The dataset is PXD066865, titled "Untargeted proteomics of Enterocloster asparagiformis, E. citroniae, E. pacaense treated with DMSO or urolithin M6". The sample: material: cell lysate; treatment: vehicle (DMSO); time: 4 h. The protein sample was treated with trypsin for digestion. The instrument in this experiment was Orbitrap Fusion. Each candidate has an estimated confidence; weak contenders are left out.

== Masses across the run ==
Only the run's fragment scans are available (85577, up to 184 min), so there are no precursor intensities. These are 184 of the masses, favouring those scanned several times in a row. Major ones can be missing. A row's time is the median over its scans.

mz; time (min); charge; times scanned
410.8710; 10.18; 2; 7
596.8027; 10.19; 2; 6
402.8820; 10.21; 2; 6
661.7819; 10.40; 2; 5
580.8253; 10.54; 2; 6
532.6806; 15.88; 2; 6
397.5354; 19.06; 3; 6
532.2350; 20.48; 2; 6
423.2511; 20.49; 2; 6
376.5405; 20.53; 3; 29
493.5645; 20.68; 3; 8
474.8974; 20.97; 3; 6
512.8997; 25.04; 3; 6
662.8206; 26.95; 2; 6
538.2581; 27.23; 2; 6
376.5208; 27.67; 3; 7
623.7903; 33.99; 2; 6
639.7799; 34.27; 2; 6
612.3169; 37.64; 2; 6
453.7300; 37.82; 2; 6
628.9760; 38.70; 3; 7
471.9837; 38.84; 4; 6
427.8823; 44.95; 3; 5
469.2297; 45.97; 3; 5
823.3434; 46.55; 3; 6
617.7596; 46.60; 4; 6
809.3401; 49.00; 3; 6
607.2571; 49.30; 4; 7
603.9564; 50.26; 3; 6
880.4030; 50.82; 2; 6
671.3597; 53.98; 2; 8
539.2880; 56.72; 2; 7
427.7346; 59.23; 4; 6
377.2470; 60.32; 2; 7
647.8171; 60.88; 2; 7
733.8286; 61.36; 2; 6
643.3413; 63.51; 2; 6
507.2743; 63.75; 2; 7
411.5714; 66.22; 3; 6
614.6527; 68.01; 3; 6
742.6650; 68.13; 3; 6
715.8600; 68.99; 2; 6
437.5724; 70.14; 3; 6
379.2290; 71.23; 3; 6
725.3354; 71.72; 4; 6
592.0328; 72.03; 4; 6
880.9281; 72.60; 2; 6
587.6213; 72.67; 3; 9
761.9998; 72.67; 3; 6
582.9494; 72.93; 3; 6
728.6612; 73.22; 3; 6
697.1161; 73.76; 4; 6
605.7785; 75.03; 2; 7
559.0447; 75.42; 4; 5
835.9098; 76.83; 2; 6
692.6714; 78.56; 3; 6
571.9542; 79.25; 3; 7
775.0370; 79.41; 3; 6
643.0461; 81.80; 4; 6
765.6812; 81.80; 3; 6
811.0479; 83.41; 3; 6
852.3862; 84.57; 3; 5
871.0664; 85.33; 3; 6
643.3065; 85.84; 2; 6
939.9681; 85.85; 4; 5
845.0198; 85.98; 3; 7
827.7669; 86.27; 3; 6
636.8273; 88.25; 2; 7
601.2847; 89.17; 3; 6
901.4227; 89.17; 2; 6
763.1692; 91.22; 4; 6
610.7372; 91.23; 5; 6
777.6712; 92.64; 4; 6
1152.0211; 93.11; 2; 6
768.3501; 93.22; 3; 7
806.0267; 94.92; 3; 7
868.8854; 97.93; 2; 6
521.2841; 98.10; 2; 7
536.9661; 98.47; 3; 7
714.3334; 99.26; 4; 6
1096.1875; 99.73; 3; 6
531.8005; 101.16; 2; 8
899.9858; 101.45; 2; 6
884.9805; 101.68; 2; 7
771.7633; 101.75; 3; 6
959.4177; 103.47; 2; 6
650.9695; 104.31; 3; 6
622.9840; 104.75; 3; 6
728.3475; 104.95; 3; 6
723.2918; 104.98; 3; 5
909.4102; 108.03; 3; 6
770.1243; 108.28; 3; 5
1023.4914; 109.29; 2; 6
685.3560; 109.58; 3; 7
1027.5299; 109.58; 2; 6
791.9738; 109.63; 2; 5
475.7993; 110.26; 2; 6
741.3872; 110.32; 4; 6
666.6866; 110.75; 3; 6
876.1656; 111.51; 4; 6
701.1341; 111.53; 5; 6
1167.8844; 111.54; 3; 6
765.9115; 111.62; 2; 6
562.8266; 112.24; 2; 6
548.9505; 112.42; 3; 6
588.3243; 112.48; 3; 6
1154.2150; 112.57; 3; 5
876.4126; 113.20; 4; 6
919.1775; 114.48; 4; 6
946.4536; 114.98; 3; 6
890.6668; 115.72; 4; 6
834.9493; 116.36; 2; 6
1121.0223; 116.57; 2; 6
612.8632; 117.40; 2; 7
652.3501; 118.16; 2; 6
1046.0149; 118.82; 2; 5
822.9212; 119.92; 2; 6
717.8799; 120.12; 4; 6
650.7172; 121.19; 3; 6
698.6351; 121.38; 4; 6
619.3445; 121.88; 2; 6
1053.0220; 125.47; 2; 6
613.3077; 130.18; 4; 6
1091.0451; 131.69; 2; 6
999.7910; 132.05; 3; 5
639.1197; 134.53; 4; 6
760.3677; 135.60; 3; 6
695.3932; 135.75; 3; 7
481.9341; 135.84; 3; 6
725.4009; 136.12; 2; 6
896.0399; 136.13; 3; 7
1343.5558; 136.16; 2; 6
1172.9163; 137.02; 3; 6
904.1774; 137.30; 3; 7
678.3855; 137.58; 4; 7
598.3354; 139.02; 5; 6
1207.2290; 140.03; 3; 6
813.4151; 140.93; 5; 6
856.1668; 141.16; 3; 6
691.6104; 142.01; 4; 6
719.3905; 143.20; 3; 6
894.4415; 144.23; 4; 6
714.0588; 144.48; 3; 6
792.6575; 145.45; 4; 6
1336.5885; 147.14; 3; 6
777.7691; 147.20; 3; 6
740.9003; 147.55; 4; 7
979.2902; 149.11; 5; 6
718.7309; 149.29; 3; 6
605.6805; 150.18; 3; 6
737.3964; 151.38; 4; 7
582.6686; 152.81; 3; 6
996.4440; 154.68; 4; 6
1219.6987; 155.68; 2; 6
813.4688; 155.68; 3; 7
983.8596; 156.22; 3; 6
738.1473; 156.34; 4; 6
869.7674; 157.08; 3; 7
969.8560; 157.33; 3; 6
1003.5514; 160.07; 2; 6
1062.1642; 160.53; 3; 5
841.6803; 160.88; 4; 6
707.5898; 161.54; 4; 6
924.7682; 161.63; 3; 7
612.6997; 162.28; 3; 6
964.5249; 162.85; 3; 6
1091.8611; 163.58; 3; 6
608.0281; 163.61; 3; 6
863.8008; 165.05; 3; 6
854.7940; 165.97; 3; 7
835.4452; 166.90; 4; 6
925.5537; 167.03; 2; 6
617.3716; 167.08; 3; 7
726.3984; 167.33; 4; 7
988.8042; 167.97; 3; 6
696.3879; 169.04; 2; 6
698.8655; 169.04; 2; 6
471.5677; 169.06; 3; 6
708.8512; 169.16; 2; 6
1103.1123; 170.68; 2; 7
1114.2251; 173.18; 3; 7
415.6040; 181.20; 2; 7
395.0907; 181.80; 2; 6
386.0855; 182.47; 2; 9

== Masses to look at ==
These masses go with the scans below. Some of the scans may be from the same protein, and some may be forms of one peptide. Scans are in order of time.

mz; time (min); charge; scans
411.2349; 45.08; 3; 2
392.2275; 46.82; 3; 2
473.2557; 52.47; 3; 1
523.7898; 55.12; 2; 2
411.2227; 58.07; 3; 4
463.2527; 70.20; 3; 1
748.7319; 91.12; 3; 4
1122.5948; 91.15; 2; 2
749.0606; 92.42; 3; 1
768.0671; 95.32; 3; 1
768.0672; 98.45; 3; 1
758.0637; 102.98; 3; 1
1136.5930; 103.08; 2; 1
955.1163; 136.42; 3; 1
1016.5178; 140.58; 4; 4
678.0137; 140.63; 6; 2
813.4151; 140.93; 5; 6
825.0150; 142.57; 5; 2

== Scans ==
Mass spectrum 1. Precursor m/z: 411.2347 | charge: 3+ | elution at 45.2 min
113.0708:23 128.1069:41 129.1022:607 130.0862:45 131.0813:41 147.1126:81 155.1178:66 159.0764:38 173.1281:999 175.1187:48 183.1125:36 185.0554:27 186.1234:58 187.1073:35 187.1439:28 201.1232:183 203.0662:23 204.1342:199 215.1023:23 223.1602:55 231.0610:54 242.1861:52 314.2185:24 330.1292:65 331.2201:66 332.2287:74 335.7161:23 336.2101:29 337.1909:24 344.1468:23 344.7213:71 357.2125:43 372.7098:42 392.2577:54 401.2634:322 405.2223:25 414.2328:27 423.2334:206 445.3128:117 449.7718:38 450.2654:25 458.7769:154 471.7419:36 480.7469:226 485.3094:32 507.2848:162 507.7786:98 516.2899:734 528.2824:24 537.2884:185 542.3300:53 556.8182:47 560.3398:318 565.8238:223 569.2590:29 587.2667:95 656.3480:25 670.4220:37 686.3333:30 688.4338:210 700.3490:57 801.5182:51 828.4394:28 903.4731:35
What it could be:
#1 TVDDLKDLKGK, secure, 99%
Source protein: Phosphoglycerate kinase (pgk, A0AA41K8E6, Enterocloster citroniae)
What each peak is:
129.1022: y1-H2O
130.0862: y1-NH3
147.1126: y1
173.1281: a2
183.1125: b2-H2O
186.1234: y2-H2O
187.1073: y2-NH3
201.1232: b2
203.0662: int. DD-CO
204.1342: y2
215.1023: int. VD
223.1602: y4++
231.0610: int. DD
242.1861: int. LK
314.2185: y3-H2O
330.1292: int. VDD
332.2287: y3
335.7161: y6-H2O++
336.2101: y6-NH3++
344.1468: int. DDL
344.7213: y6++
357.2125: int. DLK
392.2577: y7-H2O++
401.2634: y7++
414.2328: int. DLKG
445.3128: y4
449.7718: y8-H2O++
450.2654: y8-NH3++
458.7769: y8++
485.3094: int. KDLK
507.2848: y9-H2O++
507.7786: y9-NH3++
516.2899: y9++
542.3300: y5-H2O
556.8182: y10-H2O++
560.3398: y5
565.8238: y10++
670.4220: y6-H2O
688.4338: y6
801.5182: y7

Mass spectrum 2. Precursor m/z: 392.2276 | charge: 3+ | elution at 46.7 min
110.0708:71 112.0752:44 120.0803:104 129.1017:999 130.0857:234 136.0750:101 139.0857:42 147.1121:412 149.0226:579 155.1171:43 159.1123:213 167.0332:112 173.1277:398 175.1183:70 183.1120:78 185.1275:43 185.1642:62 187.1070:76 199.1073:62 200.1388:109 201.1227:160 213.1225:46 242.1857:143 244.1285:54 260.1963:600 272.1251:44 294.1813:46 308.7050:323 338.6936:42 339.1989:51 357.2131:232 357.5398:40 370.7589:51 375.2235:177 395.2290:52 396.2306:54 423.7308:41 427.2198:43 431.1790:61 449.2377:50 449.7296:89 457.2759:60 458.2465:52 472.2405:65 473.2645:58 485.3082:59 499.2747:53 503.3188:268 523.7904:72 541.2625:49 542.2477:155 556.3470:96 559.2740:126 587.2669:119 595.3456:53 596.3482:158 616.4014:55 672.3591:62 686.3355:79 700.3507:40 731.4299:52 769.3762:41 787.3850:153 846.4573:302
What it could be:
#1 KTVDDLKDLK, secure, 99%
Source protein: Phosphoglycerate kinase (pgk, A0AA41K8E6, Enterocloster citroniae)
What each peak is:
129.1017: y1-H2O
130.0857: y1-NH3
147.1121: y1
173.1277: int. TV-CO
183.1120: int. TV-H2O
201.1227: int. TV
213.1225: b2-NH3
242.1857: y2-H2O
244.1285: int. KD
260.1963: y2
308.7050: y5++
357.2131: y3-H2O
375.2235: y3
423.7308: y7++
427.2198: b4-NH3
431.1790: int. TVDD
449.2377: b8-H2O++
449.7296: b8-NH3++
458.2465: b8++
472.2405: int. DDLK
473.2645: y8++
485.3082: y4-H2O
503.3188: y4
523.7904: y9++
541.2625: b5-H2O
542.2477: b5-NH3
559.2740: b5
616.4014: y5
672.3591: b6
731.4299: y6
846.4573: y7

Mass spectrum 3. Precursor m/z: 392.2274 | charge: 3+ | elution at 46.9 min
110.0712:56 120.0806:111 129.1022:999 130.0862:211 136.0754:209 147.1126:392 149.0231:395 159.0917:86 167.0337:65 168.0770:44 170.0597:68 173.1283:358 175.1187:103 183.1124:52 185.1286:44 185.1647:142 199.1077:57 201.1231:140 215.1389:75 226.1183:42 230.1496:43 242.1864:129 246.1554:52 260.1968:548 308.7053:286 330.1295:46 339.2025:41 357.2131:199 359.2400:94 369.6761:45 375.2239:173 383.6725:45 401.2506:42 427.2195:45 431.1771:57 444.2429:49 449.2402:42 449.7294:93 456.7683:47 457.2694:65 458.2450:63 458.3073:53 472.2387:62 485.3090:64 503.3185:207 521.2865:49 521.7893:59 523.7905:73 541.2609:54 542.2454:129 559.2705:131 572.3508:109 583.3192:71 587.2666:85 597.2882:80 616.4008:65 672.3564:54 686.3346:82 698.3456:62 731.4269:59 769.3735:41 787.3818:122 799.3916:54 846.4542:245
The same precursor as scan 2 and at about the same time. The peaks in common include that scan's y2, y3, y4, y5, y5++, y6, y7 and y9++.
What it could be:
#1 KTVDDLKDLK, secure, 99%
Source protein: Phosphoglycerate kinase (pgk, A0AA41K8E6, Enterocloster citroniae)
What each peak is:
129.1022: y1-H2O
130.0862: y1-NH3
147.1126: y1
173.1283: int. TV-CO
183.1124: int. TV-H2O
201.1231: int. TV
230.1496: b2
242.1864: y2-H2O
260.1968: y2
308.7053: y5++
330.1295: int. VDD
357.2131: y3-H2O
375.2239: y3
427.2195: b4-NH3
431.1771: int. TVDD
444.2429: b4
449.2402: b8-H2O++
449.7294: b8-NH3++
458.2450: b8++
472.2387: int. DDLK
485.3090: y4-H2O
503.3185: y4
523.7905: y9++
541.2609: b5-H2O
542.2454: b5-NH3
559.2705: b5
616.4008: y5
672.3564: b6
731.4269: y6
846.4542: y7

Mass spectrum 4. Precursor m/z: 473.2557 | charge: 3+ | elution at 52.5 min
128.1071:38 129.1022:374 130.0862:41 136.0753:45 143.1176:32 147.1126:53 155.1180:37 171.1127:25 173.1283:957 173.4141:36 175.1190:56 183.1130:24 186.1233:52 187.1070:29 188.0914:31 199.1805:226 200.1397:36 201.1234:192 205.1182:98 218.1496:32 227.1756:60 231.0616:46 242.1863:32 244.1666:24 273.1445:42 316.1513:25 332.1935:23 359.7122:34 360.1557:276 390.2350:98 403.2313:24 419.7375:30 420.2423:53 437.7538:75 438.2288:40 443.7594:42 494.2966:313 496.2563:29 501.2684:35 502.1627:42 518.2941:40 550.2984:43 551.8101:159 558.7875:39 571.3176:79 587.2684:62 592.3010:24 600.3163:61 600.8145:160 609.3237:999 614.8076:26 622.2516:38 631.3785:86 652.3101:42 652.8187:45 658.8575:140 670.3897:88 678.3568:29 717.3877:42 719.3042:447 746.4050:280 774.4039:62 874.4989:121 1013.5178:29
What it could be:
#1 TVDDLKDLQGK[+58.0055]K, favoured, 70%
#2 other, outside chance, 30%
Source protein: a variant or close relative of Phosphoglycerate kinase (pgk, A0AA41K8E6, Enterocloster citroniae), if the peptide is right
What each peak is:
129.1022: y1-H2O
130.0862: y1-NH3
147.1126: y1
173.1283: a2
183.1130: b2-H2O
187.1070: y3-NH3++
201.1234: b2
231.0616: int. DD
242.1863: int. LK
316.1513: b3
390.2350: y3
437.7538: y7++
494.2966: y8++
501.2684: y4-NH3
518.2941: y4
551.8101: y9++
600.3163: y10-H2O++
600.8145: y10-NH3++
609.3237: y10++
631.3785: y5
658.8575: y11++
746.4050: y6
874.4989: y7

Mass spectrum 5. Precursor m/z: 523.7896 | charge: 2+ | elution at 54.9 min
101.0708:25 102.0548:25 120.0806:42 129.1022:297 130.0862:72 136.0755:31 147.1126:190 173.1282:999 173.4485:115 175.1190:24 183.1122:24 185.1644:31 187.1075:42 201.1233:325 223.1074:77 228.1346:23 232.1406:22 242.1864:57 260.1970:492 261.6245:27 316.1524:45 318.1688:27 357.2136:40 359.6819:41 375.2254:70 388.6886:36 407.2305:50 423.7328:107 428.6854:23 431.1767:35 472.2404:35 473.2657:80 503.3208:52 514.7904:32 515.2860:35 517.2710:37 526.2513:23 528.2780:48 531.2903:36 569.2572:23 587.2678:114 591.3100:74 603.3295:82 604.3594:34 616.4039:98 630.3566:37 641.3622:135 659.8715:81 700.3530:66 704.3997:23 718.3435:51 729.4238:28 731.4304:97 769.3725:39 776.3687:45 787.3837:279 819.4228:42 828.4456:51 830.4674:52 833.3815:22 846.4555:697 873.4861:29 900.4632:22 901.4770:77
Compared with scan 3, this peptide measures about 128.10 Da lighter. The peaks in common include that scan's y1, y2, y3, y4, y5, y6 and y7. Shifted by that mass: scan 3's b4 to 316.1524 (b3 here), b5 to 431.1767 (b4 here).
What it could be:
#1 TVDDLKDLK, secure, 99%
Source protein: Phosphoglycerate kinase (pgk, A0AA41K8E6, Enterocloster citroniae)
What each peak is:
129.1022: y1-H2O
130.0862: y1-NH3
147.1126: y1
173.1282: a2
183.1122: b2-H2O
201.1233: b2
242.1864: y2-H2O
260.1970: y2
316.1524: b3
357.2136: y3-H2O
375.2254: y3
423.7328: y7++
431.1767: b4
472.2404: int. DDLK
473.2657: y8++
503.3208: y4
514.7904: precursor-H2O++
526.2513: b5-H2O
616.4039: y5
731.4304: y6
769.3725: b7-H2O
787.3837: b7
828.4456: y7-H2O
846.4555: y7
900.4632: b8

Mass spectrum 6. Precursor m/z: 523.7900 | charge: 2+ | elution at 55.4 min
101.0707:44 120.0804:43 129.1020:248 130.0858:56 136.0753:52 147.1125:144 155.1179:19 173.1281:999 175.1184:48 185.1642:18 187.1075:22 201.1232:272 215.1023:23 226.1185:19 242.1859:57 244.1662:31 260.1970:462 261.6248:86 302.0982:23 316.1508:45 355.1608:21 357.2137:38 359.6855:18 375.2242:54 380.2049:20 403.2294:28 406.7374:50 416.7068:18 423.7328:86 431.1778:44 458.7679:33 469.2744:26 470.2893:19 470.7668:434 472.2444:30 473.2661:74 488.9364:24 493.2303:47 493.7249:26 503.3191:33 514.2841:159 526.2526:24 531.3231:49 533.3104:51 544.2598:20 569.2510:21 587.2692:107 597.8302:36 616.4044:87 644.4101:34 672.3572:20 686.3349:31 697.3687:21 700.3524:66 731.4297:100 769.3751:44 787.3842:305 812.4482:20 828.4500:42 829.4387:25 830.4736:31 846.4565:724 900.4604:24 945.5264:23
Same precursor as scan 5. Recurring here: scan 5's y2, y3, y4, y5, y6, y7, y7++ and y8++.
What it could be:
#1 TVDDLKDLK, secure, 99%
Source protein: Phosphoglycerate kinase (pgk, A0AA41K8E6, Enterocloster citroniae)
What each peak is:
129.1020: y1-H2O
130.0858: y1-NH3
147.1125: y1
173.1281: a2
187.1075: int. VD-CO
201.1232: b2
215.1023: int. VD
242.1859: y2-H2O
260.1970: y2
316.1508: b3
357.2137: y3-H2O
375.2242: y3
423.7328: y7++
431.1778: b4
473.2661: y8++
503.3191: y4
526.2526: b5-H2O
544.2598: b5
616.4044: y5
672.3572: b6
731.4297: y6
769.3751: b7-H2O
787.3842: b7
828.4500: y7-H2O
829.4387: y7-NH3
846.4565: y7
900.4604: b8
945.5264: y8

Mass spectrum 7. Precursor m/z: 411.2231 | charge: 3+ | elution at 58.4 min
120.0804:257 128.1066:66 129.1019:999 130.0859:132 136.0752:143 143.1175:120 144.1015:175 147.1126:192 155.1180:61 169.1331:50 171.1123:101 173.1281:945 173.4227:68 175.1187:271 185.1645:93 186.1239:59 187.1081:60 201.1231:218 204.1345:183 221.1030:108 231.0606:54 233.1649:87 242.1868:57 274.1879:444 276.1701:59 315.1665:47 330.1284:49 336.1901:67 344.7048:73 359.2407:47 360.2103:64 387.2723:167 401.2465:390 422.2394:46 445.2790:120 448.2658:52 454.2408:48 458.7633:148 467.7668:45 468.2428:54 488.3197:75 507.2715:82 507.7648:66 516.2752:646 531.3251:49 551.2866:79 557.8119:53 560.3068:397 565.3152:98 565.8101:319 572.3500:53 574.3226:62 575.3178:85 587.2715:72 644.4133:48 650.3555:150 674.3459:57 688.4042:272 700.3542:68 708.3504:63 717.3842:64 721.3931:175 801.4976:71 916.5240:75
What it could be:
#1 TVDDLKDLQGK, secure, 99%
Source protein: a variant or close relative of Phosphoglycerate kinase (pgk, A0AA41K8E6, Enterocloster citroniae)
What each peak is:
129.1019: y1-H2O
130.0859: y1-NH3
147.1126: y1
173.1281: a2
186.1239: y2-H2O
187.1081: y2-NH3
201.1231: b2
204.1345: y2
231.0606: int. DD
242.1868: int. LK
315.1665: y3-NH3
330.1284: int. VDD
336.1901: y6-NH3++
344.7048: y6++
401.2465: y7++
445.2790: y4
458.7633: y8++
507.2715: y9-H2O++
507.7648: y9-NH3++
516.2752: y9++
560.3068: y5
565.8101: y10++
688.4042: y6
801.4976: y7
916.5240: y8

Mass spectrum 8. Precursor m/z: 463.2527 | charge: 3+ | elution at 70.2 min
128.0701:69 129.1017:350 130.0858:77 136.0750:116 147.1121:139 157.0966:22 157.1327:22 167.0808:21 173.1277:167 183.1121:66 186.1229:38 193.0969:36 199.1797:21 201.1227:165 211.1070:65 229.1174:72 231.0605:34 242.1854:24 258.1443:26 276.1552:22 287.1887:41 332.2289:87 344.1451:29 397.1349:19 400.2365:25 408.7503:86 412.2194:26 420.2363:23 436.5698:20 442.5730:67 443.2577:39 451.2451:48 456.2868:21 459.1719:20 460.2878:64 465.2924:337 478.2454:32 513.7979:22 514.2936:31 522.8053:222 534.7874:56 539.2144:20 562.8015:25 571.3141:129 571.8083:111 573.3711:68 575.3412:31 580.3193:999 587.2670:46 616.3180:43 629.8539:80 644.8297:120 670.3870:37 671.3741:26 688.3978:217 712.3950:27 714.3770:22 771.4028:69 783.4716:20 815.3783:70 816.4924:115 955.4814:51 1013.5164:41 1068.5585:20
What it could be:
#1 [+27.9949]-TVDDLKDLQGKK, favoured, 80%
#2 T[+27.9949]VDDLKDLQGKK, outside chance, 10%
The doubt is over which residue is modified.
Source protein: a variant or close relative of Phosphoglycerate kinase (pgk, A0AA41K8E6, Enterocloster citroniae)
What each peak is, assuming the first:
129.1017: y1-H2O
130.0858: y1-NH3
147.1121: y1
186.1229: int. GK
201.1227: a2
211.1070: b2-H2O
229.1174: b2
231.0605: int. DD
242.1854: int. LK
287.1887: y5++
332.2289: y3
344.1451: b3
400.2365: y7-NH3++
408.7503: y7++
420.2363: y11+++
443.2577: y4-NH3
456.2868: y8-H2O++
459.1719: b4
460.2878: y4
465.2924: y8++
513.7979: y9-H2O++
514.2936: y9-NH3++
522.8053: y9++
571.3141: y10-H2O++
571.8083: y10-NH3++
573.3711: y5
580.3193: y10++
629.8539: y11++
670.3870: y6-H2O
671.3741: y6-NH3
688.3978: y6
815.3783: b7
816.4924: y7

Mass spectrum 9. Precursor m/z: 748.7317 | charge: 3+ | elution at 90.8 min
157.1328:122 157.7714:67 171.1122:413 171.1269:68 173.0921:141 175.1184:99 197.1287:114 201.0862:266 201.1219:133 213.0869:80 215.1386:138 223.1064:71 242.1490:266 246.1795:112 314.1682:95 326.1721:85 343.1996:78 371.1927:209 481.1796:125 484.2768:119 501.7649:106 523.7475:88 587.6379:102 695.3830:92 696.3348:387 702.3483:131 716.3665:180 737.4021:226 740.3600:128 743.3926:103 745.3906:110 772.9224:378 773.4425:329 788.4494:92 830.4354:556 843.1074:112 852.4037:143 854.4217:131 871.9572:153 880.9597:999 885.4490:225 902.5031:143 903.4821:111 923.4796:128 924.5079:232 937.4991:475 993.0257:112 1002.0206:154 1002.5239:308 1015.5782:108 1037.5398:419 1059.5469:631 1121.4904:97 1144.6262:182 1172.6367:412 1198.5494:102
What it could be:
#1 AVAELTDATTVIGGGDSVNAVKR, secure, 99%
Source protein: a variant or close relative of Phosphoglycerate kinase (pgk, A0AA41K8E6, Enterocloster citroniae)
What each peak is:
171.1122: b2
173.0921: int. AT
175.1184: y1
197.1287: int. LT-H2O
201.0862: int. AE
201.1219: int. TV
215.1386: int. LT
242.1490: b3
314.1682: int. AEL
343.1996: a4
371.1927: b4
484.2768: b5
501.7649: y10++
737.4021: y15++
772.9224: y16++
830.4354: y17++
854.4217: b9-H2O
871.9572: y18-H2O++
880.9597: y18++
937.4991: y19++
993.0257: y20-H2O++
1002.0206: y20++
1002.5239: y10
1037.5398: y21++
1059.5469: y11
1172.6367: y12

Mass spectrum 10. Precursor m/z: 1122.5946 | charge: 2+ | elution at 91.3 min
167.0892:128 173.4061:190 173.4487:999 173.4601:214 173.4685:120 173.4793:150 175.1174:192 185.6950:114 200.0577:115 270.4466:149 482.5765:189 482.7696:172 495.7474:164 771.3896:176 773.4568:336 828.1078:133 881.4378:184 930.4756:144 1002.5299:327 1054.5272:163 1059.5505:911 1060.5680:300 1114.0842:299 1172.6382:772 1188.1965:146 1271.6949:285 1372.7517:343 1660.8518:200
The same neutral mass as scan 9, at another charge. Shared peaks include that scan's y1, y10, y11 and y12.
What it could be:
#1 AVAELTDATTVIGGGDSVNAVKR, probable, 90%
Source protein: a variant or close relative of Phosphoglycerate kinase (pgk, A0AA41K8E6, Enterocloster citroniae)
What each peak is:
175.1174: y1
771.3896: b8
773.4568: y7
1002.5299: y10
1054.5272: b11-H2O
1059.5505: y11
1114.0842: precursor-NH3++
1172.6382: y12
1271.6949: y13
1372.7517: y14

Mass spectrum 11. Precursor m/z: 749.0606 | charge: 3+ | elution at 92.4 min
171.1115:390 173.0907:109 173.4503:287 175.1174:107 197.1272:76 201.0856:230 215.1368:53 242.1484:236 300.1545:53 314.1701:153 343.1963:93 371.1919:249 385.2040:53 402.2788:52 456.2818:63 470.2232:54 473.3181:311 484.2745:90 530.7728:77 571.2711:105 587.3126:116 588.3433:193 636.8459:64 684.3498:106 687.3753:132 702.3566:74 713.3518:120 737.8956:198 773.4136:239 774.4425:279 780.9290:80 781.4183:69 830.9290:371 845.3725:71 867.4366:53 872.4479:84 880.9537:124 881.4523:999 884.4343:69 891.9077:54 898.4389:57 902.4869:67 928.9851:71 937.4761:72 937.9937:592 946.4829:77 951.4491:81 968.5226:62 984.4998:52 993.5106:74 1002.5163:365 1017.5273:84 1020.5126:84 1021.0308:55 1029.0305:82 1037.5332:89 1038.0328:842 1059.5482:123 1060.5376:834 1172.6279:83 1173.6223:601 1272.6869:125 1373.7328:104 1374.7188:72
Compared with scan 10, this peptide measures about 0.99 Da heavier. The peaks in common include that scan's y1. Shifted by that mass: scan 10's y7 to 774.4425, y11 to 1060.5376, y12 to 1173.6223, y13 to 1272.6869, y14 to 1373.7328.
What it could be:
#1 AVAELTDATTVIGGGDSVN[+0.9840]AVKR, secure, 99%
Source protein: a variant or close relative of Phosphoglycerate kinase (pgk, A0AA41K8E6, Enterocloster citroniae)
What each peak is:
171.1115: b2
173.0907: int. AT
175.1174: y1
197.1272: int. LT-H2O
201.0856: int. AE
215.1368: int. LT
242.1484: b3
300.1545: int. VAE
314.1701: int. AEL
343.1963: a4
371.1919: b4
385.2040: int. VN[+0.9840]AV
402.2788: y3
456.2818: a5
473.3181: y4
484.2745: b5
530.7728: y11++
587.3126: y12++
588.3433: y5
636.8459: y13++
687.3753: y14++
737.8956: y15++
773.4136: y16++
774.4425: y7
830.9290: y17++
872.4479: b9
881.4523: y18++
928.9851: y19-H2O++
937.9937: y19++
946.4829: y9
993.5106: y20-H2O++
1002.5163: y20++
1029.0305: y21-H2O++
1038.0328: y21++
1060.5376: y11
1173.6223: y12
1272.6869: y13
1373.7328: y14

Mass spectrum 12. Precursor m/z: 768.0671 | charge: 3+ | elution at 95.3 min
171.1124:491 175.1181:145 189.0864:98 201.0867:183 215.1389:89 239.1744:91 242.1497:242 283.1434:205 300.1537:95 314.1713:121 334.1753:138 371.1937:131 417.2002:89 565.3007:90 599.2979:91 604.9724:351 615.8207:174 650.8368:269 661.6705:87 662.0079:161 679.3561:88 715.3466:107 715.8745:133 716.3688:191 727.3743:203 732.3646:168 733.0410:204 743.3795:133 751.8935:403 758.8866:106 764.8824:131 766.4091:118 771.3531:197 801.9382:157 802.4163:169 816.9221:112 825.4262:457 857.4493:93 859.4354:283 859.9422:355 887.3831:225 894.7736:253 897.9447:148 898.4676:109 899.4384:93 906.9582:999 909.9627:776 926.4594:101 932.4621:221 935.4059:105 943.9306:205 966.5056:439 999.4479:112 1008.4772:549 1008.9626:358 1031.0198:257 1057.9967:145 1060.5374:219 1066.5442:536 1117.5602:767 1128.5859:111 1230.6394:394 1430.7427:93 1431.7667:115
Against scan 10, this peptide measures about 58.00 Da heavier. Recurring here: that scan's y1. Shifted by that mass: scan 10's y10 to 1060.5374, y11 to 1117.5602, y12 to 1230.6394, y14 to 1430.7427.
What it could be:
#1 AVAELTDATTVIGGGDSVNAVK[+58.0055]R, favoured, 65%
#2 other, outside chance, 35%
Source protein: a variant or close relative of Phosphoglycerate kinase (pgk, A0AA41K8E6, Enterocloster citroniae), if the peptide is right
What each peak is:
171.1124: b2
175.1181: y1
242.1497: b3
300.1537: int. VAE
314.1713: int. AEL
371.1937: b4
615.8207: y12++
715.8745: y14++
766.4091: y15++
801.9382: y16++
859.4354: y17++
859.9422: y17++ 13C
909.9627: y18++
966.5056: y19++
1031.0198: y20++
1060.5374: y10
1066.5442: y21++
1117.5602: y11
1230.6394: y12
1430.7427: y14

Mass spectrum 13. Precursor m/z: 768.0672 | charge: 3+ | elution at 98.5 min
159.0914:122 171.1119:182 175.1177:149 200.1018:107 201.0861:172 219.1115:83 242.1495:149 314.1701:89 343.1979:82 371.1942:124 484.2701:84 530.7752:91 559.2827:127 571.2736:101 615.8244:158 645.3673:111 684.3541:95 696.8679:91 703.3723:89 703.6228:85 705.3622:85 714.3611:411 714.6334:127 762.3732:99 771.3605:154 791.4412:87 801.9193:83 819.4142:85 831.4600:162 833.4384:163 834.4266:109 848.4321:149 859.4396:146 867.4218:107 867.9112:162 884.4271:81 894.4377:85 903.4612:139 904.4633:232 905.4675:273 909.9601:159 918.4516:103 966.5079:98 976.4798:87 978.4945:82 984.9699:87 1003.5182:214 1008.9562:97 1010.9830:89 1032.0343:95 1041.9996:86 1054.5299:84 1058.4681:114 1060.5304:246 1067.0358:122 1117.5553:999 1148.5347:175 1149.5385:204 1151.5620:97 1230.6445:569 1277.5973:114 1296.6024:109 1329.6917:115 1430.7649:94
Relative to scan 10, this peptide measures about 58.01 Da heavier. Shared peaks include that scan's y1. Moved by the same mass: scan 10's y7 to 831.4600, y10 to 1060.5304, y11 to 1117.5553, y12 to 1230.6445, y13 to 1329.6917.
What it could be:
#1 AVAELTDATTVIGGGDSVNAVK[+58.0055]R, favoured, 70%
#2 other, outside chance, 30%
Source protein: a variant or close relative of Phosphoglycerate kinase (pgk, A0AA41K8E6, Enterocloster citroniae), if the peptide is right
What each peak is:
171.1119: b2
175.1177: y1
201.0861: int. AE
242.1495: b3
314.1701: int. AEL
343.1979: a4
371.1942: b4
484.2701: b5
530.7752: y10++
559.2827: y11++
615.8244: y12++
645.3673: y5
801.9193: y16++
831.4600: y7
859.4396: y17++
909.9601: y18++
966.5079: y19++
1003.5182: y9
1054.5299: b11-H2O
1060.5304: y10
1117.5553: y11
1230.6445: y12
1329.6917: y13
1430.7649: y14

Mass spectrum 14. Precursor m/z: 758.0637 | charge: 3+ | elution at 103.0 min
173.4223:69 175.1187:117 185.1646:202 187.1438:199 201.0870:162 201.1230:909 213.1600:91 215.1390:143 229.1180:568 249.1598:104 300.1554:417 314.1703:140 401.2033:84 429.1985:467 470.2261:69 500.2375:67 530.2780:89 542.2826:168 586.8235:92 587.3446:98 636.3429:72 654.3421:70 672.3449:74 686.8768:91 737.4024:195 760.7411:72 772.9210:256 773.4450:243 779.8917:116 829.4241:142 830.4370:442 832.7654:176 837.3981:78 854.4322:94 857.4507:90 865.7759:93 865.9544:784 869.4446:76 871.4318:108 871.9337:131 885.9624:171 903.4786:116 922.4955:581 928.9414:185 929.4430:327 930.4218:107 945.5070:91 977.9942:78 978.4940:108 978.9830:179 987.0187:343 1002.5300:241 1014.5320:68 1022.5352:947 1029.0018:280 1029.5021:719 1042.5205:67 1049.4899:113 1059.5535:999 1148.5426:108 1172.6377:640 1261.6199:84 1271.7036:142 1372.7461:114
What it could be:
#1 [+27.9949]-AVAELTDATTVIGGGDSVNAVKR, outside chance, 20%
#2 AVAELT[+27.9949]DATTVIGGGDSVNAVKR, outside chance, 15%
#3 other, favoured, 65%
The doubt is over which residue is modified.
Source protein: a variant or close relative of Phosphoglycerate kinase (pgk, A0AA41K8E6, Enterocloster citroniae), if the peptide is right
What each peak is, assuming the first:
175.1187: y1
300.1554: int. VAE
314.1703: int. AEL
401.2033: int. LTDA
530.2780: y11++
586.8235: y12++
686.8768: y14++
737.4024: y15++
772.9210: y16++
830.4370: y17++
945.5070: y9
1002.5300: y10
1042.5205: y11-NH3
1059.5535: y11
1172.6377: y12
1271.7036: y13
1372.7461: y14

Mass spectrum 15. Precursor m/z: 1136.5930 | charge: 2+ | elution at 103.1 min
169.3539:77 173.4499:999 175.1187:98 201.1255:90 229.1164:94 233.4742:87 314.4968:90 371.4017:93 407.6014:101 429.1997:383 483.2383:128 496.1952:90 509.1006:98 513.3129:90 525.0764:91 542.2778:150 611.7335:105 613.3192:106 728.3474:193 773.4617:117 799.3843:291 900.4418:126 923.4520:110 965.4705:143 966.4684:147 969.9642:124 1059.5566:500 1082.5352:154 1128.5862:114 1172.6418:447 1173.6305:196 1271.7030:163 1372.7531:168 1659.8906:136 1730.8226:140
What it could be:
#1 [+27.9949]-AVAELTDATTVIGGGDSVNAVKR, outside chance, 25%
#2 AVAELT[+27.9949]DATTVIGGGDSVNAVKR, outside chance, 5%
#3 other, favoured, 70%
The doubt is over which residue is modified.
Source protein: a variant or close relative of Phosphoglycerate kinase (pgk, A0AA41K8E6, Enterocloster citroniae), if the peptide is right
What each peak is, assuming the first:
175.1187: y1
201.1255: int. TV
613.3192: b6
728.3474: b7
773.4617: y7
799.3843: b8
900.4418: b9
1059.5566: y11
1082.5352: b11-H2O
1172.6418: y12
1271.7030: y13
1372.7531: y14
1659.8906: y17

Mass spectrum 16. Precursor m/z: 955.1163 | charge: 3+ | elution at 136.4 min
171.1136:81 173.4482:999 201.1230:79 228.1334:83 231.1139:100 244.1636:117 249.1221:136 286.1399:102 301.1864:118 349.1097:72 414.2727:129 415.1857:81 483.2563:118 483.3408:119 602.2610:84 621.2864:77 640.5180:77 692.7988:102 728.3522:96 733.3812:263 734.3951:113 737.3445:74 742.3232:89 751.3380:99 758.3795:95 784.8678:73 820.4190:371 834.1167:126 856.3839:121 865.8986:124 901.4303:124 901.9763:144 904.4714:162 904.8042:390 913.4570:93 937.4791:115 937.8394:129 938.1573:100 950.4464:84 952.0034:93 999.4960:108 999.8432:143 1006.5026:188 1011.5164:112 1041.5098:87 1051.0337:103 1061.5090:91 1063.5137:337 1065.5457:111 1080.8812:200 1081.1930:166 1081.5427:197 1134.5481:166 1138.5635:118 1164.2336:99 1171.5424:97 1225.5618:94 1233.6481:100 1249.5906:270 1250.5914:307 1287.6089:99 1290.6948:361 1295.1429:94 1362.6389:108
What it could be:
#1 EFSN[+0.9840]DTEHKVVDVIDAGWSGFDIGPK, probable, 90%
Source protein: a variant or close relative of Phosphoglycerate kinase (pgk, A0AA41K8E6, Enterocloster citroniae)
What each peak is:
244.1636: y2
249.1221: a2
286.1399: int. DIG
301.1864: y3
414.2727: y4
692.7988: b12-H2O++
733.3812: y7
751.3380: b13++
820.4190: y8
856.3839: b15-H2O++
952.0034: y18++
1006.5026: y9
1011.5164: y19-H2O++
1063.5137: y10
1134.5481: y11
1225.5618: b22++
1249.5906: y12
1250.5914: y23++
1287.6089: b11

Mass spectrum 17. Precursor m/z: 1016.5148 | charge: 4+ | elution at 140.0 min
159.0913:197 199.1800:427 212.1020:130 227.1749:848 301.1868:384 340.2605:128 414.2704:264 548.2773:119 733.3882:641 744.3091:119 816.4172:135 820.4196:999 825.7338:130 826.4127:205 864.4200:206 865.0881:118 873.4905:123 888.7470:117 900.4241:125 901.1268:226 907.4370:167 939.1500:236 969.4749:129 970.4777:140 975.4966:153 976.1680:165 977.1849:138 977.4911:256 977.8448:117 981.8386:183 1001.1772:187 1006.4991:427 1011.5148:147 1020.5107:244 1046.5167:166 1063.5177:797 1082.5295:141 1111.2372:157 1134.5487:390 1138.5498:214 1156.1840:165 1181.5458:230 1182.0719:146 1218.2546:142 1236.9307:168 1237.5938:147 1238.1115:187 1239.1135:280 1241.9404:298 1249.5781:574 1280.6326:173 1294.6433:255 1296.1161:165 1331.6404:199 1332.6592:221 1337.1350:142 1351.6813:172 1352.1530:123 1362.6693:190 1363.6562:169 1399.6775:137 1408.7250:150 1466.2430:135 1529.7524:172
Compared with scan 16, the neutral mass is about 1199.70 Da heavier. Shared peaks include scan 16's y3, y4, y7, y8, y9, y10, y11 and y12.
What it could be:
#1 LLLPVDHVEGKEFSNDTEHKVVDVIDAGWSGFDIGPK, probable, 90%
Source protein: a variant or close relative of Phosphoglycerate kinase (pgk, A0AA41K8E6, Enterocloster citroniae)
What each peak is:
159.0913: imm. W
199.1800: a2
227.1749: b2
301.1868: y3
340.2605: b3
414.2704: y4
733.3882: y7
820.4196: y8
901.1268: b24+++
1006.4991: y9
1011.5148: y19-H2O++
1063.5177: y10
1134.5487: y11
1241.9404: y34+++
1249.5781: y12
1362.6693: y13

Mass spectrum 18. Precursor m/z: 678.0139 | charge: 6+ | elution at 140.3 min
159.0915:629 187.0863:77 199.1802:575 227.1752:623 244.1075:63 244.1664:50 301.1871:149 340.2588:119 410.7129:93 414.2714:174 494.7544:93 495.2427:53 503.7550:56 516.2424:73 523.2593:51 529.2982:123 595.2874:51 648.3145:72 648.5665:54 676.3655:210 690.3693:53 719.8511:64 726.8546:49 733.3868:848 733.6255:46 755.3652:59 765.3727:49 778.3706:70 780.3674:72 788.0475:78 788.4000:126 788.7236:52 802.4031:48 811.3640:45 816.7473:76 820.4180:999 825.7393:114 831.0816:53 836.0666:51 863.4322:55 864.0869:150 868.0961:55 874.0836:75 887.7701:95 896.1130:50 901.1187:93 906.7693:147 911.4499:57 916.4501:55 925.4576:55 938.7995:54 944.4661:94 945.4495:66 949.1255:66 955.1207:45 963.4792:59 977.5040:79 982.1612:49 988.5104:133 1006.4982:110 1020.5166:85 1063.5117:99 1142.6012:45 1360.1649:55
The same neutral mass as scan 17, in a different charge state and at about the same time. Recurring here: that scan's b2, b3, y3, y4, y7, y8, y9 and y10.
What it could be:
#1 LLLPVDHVEGKEFSNDTEHKVVDVIDAGWSGFDIGPK, probable, 90%
Source protein: a variant or close relative of Phosphoglycerate kinase (pgk, A0AA41K8E6, Enterocloster citroniae)
What each peak is:
159.0915: imm. W
199.1802: a2
227.1752: b2
244.1075: int. GW
244.1664: y2
301.1871: y3
340.2588: b3
410.7129: y8++
414.2714: y4
495.2427: y9-NH3++
503.7550: y9++
523.2593: y10-H2O++
529.2982: y5
676.3655: y6
733.3868: y7
780.3674: y15-NH3++
802.4031: y8-H2O
820.4180: y8
1006.4982: y9
1063.5117: y10

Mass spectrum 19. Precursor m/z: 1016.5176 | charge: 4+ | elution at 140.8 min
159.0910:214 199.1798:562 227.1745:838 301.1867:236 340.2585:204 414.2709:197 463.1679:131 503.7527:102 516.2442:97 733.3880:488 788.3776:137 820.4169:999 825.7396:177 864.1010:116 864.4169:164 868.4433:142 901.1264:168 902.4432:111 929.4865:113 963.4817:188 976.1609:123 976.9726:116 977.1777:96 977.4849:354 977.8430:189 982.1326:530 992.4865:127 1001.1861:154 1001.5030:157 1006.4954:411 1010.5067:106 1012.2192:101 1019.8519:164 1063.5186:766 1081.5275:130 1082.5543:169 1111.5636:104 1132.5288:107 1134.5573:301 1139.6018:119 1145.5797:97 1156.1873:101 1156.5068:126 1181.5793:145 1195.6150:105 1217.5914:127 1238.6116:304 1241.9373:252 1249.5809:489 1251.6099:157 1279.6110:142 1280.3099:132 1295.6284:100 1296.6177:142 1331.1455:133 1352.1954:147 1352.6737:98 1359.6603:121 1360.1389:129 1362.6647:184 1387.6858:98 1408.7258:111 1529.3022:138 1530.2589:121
The same neutral mass as scan 18, in a different charge state and at about the same time. Recurring here: that scan's b3, y3, y4, y7, y8, y9, y9++ and y10.
What it could be:
#1 LLLPVDHVEGKEFSNDTEHKVVDVIDAGWSGFDIGPK, probable, 90%
Source protein: a variant or close relative of Phosphoglycerate kinase (pgk, A0AA41K8E6, Enterocloster citroniae)
What each peak is:
159.0910: imm. W
199.1798: a2
227.1745: b2
301.1867: y3
340.2585: b3
414.2709: y4
503.7527: y9++
733.3880: y7
820.4169: y8
901.1264: b24+++
1006.4954: y9
1019.8519: b28+++
1063.5186: y10
1134.5573: y11
1241.9373: y34+++
1249.5809: y12
1362.6647: y13

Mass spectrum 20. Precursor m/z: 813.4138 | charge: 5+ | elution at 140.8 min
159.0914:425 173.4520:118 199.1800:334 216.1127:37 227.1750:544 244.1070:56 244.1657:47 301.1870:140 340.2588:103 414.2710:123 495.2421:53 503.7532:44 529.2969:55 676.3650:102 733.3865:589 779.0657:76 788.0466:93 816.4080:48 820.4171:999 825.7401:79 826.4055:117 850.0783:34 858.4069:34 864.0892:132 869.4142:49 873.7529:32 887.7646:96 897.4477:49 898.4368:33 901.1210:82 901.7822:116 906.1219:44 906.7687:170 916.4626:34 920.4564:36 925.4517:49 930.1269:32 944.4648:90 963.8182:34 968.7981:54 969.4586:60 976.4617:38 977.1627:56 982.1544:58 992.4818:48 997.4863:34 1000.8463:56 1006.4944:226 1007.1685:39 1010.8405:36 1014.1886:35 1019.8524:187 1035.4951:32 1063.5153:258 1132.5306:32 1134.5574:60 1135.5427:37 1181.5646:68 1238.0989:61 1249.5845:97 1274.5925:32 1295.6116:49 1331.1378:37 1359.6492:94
Same neutral mass as scan 17, at another charge. Recurring here: scan 17's y3, y4, y7, y8, y9, y10, y11 and y12.
What it could be:
#1 LLLPVDHVEGKEFSNDTEHKVVDVIDAGWSGFDIGPK, probable, 90%
Source protein: a variant or close relative of Phosphoglycerate kinase (pgk, A0AA41K8E6, Enterocloster citroniae)
What each peak is:
159.0914: imm. W
199.1800: a2
216.1127: int. GW-CO
227.1750: b2
244.1070: int. GW
244.1657: y2
301.1870: y3
340.2588: b3
414.2710: y4
495.2421: y9-NH3++
503.7532: y9++
529.2969: y5
676.3650: y6
733.3865: y7
820.4171: y8
897.4477: b16++
901.1210: b24+++
977.1627: b26+++
997.4863: y27+++
1000.8463: b27+++
1006.4944: y9
1019.8524: b28+++
1063.5153: y10
1134.5574: y11
1249.5845: y12

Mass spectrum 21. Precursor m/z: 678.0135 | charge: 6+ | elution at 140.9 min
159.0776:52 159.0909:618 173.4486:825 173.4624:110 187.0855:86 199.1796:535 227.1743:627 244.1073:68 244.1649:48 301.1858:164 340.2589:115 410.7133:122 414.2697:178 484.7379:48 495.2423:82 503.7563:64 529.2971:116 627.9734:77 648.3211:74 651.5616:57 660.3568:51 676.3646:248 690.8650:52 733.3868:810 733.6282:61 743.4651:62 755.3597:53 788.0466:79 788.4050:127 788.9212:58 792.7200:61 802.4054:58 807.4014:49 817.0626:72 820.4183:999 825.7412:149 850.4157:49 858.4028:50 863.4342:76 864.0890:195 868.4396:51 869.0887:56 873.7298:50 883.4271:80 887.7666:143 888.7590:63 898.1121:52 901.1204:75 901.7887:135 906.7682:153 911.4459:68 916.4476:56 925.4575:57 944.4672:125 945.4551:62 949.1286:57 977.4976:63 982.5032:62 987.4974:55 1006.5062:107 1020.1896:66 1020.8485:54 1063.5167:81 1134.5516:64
Same precursor as scan 18. Recurring here: scan 18's y4, y5, y6, y7, y8, y8++, y9++ and y10.
What it could be:
#1 LLLPVDHVEGKEFSNDTEHKVVDVIDAGWSGFDIGPK, probable, 90%
Source protein: a variant or close relative of Phosphoglycerate kinase (pgk, A0AA41K8E6, Enterocloster citroniae)
What each peak is:
159.0909: imm. W
199.1796: a2
227.1743: b2
244.1073: int. GW
244.1649: y2
301.1858: y3
340.2589: b3
410.7133: y8++
414.2697: y4
495.2423: y9-NH3++
503.7563: y9++
529.2971: y5
676.3646: y6
733.3868: y7
802.4054: y8-H2O
820.4183: y8
1063.5167: y10
1134.5516: y11

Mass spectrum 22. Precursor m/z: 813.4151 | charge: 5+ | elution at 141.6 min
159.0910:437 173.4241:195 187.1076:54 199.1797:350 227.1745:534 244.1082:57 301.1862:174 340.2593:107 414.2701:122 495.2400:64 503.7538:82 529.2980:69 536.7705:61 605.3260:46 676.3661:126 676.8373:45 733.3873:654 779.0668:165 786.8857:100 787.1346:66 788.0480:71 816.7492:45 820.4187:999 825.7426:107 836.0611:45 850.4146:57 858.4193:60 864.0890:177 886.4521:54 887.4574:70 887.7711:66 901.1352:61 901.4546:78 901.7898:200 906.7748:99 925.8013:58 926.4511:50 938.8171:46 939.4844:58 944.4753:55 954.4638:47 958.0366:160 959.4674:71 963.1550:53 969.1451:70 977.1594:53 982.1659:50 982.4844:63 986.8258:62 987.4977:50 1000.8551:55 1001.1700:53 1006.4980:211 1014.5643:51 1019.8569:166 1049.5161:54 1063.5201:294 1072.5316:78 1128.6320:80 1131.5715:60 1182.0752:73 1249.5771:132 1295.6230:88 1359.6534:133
The same neutral mass as scan 18, at another charge. The peaks in common include scan 18's y4, y5, y6, y7, y8, y9, y9++ and y10.
What it could be:
#1 LLLPVDHVEGKEFSNDTEHKVVDVIDAGWSGFDIGPK, probable, 90%
Source protein: a variant or close relative of Phosphoglycerate kinase (pgk, A0AA41K8E6, Enterocloster citroniae)
What each peak is:
159.0910: imm. W
199.1797: a2
227.1745: b2
244.1082: int. GW
301.1862: y3
340.2593: b3
414.2701: y4
495.2400: y9-NH3++
503.7538: y9++
529.2980: y5
676.3661: y6
733.3873: y7
820.4187: y8
901.1352: b24+++
938.8171: b25+++
977.1594: b26+++
1000.8551: b27+++
1006.4980: y9
1019.8569: b28+++
1063.5201: y10
1249.5771: y12

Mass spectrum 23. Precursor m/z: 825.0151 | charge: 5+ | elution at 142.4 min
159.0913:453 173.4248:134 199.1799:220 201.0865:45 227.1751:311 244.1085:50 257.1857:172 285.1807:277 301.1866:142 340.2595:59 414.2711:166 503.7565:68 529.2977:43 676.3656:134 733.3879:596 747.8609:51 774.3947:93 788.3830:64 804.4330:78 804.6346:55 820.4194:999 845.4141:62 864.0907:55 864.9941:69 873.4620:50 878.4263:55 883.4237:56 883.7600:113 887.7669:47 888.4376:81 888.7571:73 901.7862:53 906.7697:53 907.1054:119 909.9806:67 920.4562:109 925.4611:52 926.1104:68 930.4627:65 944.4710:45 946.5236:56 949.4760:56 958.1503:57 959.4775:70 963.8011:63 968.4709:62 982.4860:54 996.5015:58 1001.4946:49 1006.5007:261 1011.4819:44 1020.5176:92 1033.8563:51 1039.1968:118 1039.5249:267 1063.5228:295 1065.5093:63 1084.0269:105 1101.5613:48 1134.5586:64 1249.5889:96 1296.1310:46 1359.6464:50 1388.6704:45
What it could be:
#1 LLLPVDHVEGK[+58.0055]EFSNDTEHKVVDVIDAGWSGFDIGPK, outside chance, 20%
#2 LLLPVDHVEGKEFSNDTEHK[+58.0055]VVDVIDAGWSGFDIGPK, outside chance, 10%
#3 other, favoured, 70%
The doubt is over which residue is modified.
Source protein: a variant or close relative of Phosphoglycerate kinase (pgk, A0AA41K8E6, Enterocloster citroniae), if the peptide is right
What each peak is, assuming the first:
159.0913: imm. W
199.1799: a2
227.1751: b2
244.1085: int. GW
301.1866: y3
340.2595: b3
414.2711: y4
503.7565: y9++
529.2977: y5
676.3656: y6
733.3879: y7
820.4194: y8
968.4709: b17-NH3++
996.5015: b26+++
1006.5007: y9
1039.1968: b28+++
1039.5249: b28+++ 13C
1063.5228: y10
1134.5586: y11
1249.5889: y12

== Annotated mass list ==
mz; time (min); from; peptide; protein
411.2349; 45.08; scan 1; TVDDLKDLKGK; pgk
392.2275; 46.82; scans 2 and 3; KTVDDLKDLK; pgk
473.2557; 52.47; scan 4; TVDDLKDLQGK[+58.0055]K (uncertain); a variant or close relative of pgk, if the peptide is right
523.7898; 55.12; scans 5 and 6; TVDDLKDLK; pgk
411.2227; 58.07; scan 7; TVDDLKDLQGK; a variant or close relative of pgk
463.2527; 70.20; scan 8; [+27.9949]-TVDDLKDLQGKK (site uncertain); a variant or close relative of pgk
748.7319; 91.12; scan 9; AVAELTDATTVIGGGDSVNAVKR; a variant or close relative of pgk
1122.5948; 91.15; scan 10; AVAELTDATTVIGGGDSVNAVKR; a variant or close relative of pgk
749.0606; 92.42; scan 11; AVAELTDATTVIGGGDSVN[+0.9840]AVKR; a variant or close relative of pgk
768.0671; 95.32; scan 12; AVAELTDATTVIGGGDSVNAVK[+58.0055]R (uncertain); a variant or close relative of pgk, if the peptide is right
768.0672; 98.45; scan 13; AVAELTDATTVIGGGDSVNAVK[+58.0055]R (uncertain); a variant or close relative of pgk, if the peptide is right
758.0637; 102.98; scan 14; [+27.9949]-AVAELTDATTVIGGGDSVNAVKR (only a guess); a variant or close relative of pgk, if the peptide is right
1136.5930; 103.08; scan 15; [+27.9949]-AVAELTDATTVIGGGDSVNAVKR (only a guess); a variant or close relative of pgk, if the peptide is right
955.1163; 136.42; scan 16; EFSN[+0.9840]DTEHKVVDVIDAGWSGFDIGPK; a variant or close relative of pgk
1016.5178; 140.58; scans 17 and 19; LLLPVDHVEGKEFSNDTEHKVVDVIDAGWSGFDIGPK; a variant or close relative of pgk
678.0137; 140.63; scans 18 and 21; LLLPVDHVEGKEFSNDTEHKVVDVIDAGWSGFDIGPK; a variant or close relative of pgk
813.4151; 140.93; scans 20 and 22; LLLPVDHVEGKEFSNDTEHKVVDVIDAGWSGFDIGPK; a variant or close relative of pgk
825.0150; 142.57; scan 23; LLLPVDHVEGK[+58.0055]EFSNDTEHKVVDVIDAGWSGFDIGPK (only a guess); a variant or close relative of pgk, if the peptide is right

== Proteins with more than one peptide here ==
- Scans 1, 2, 3, 5, 6, 7, 8, 9, 10, 11, 16, 17, 18, 19, 20, 21 and 22: 8 peptides of Phosphoglycerate kinase (pgk, A0AA41K8E6, Enterocloster citroniae) or of its close relatives. Scans 4, 12, 13, 14, 15 and 23 may belong here too.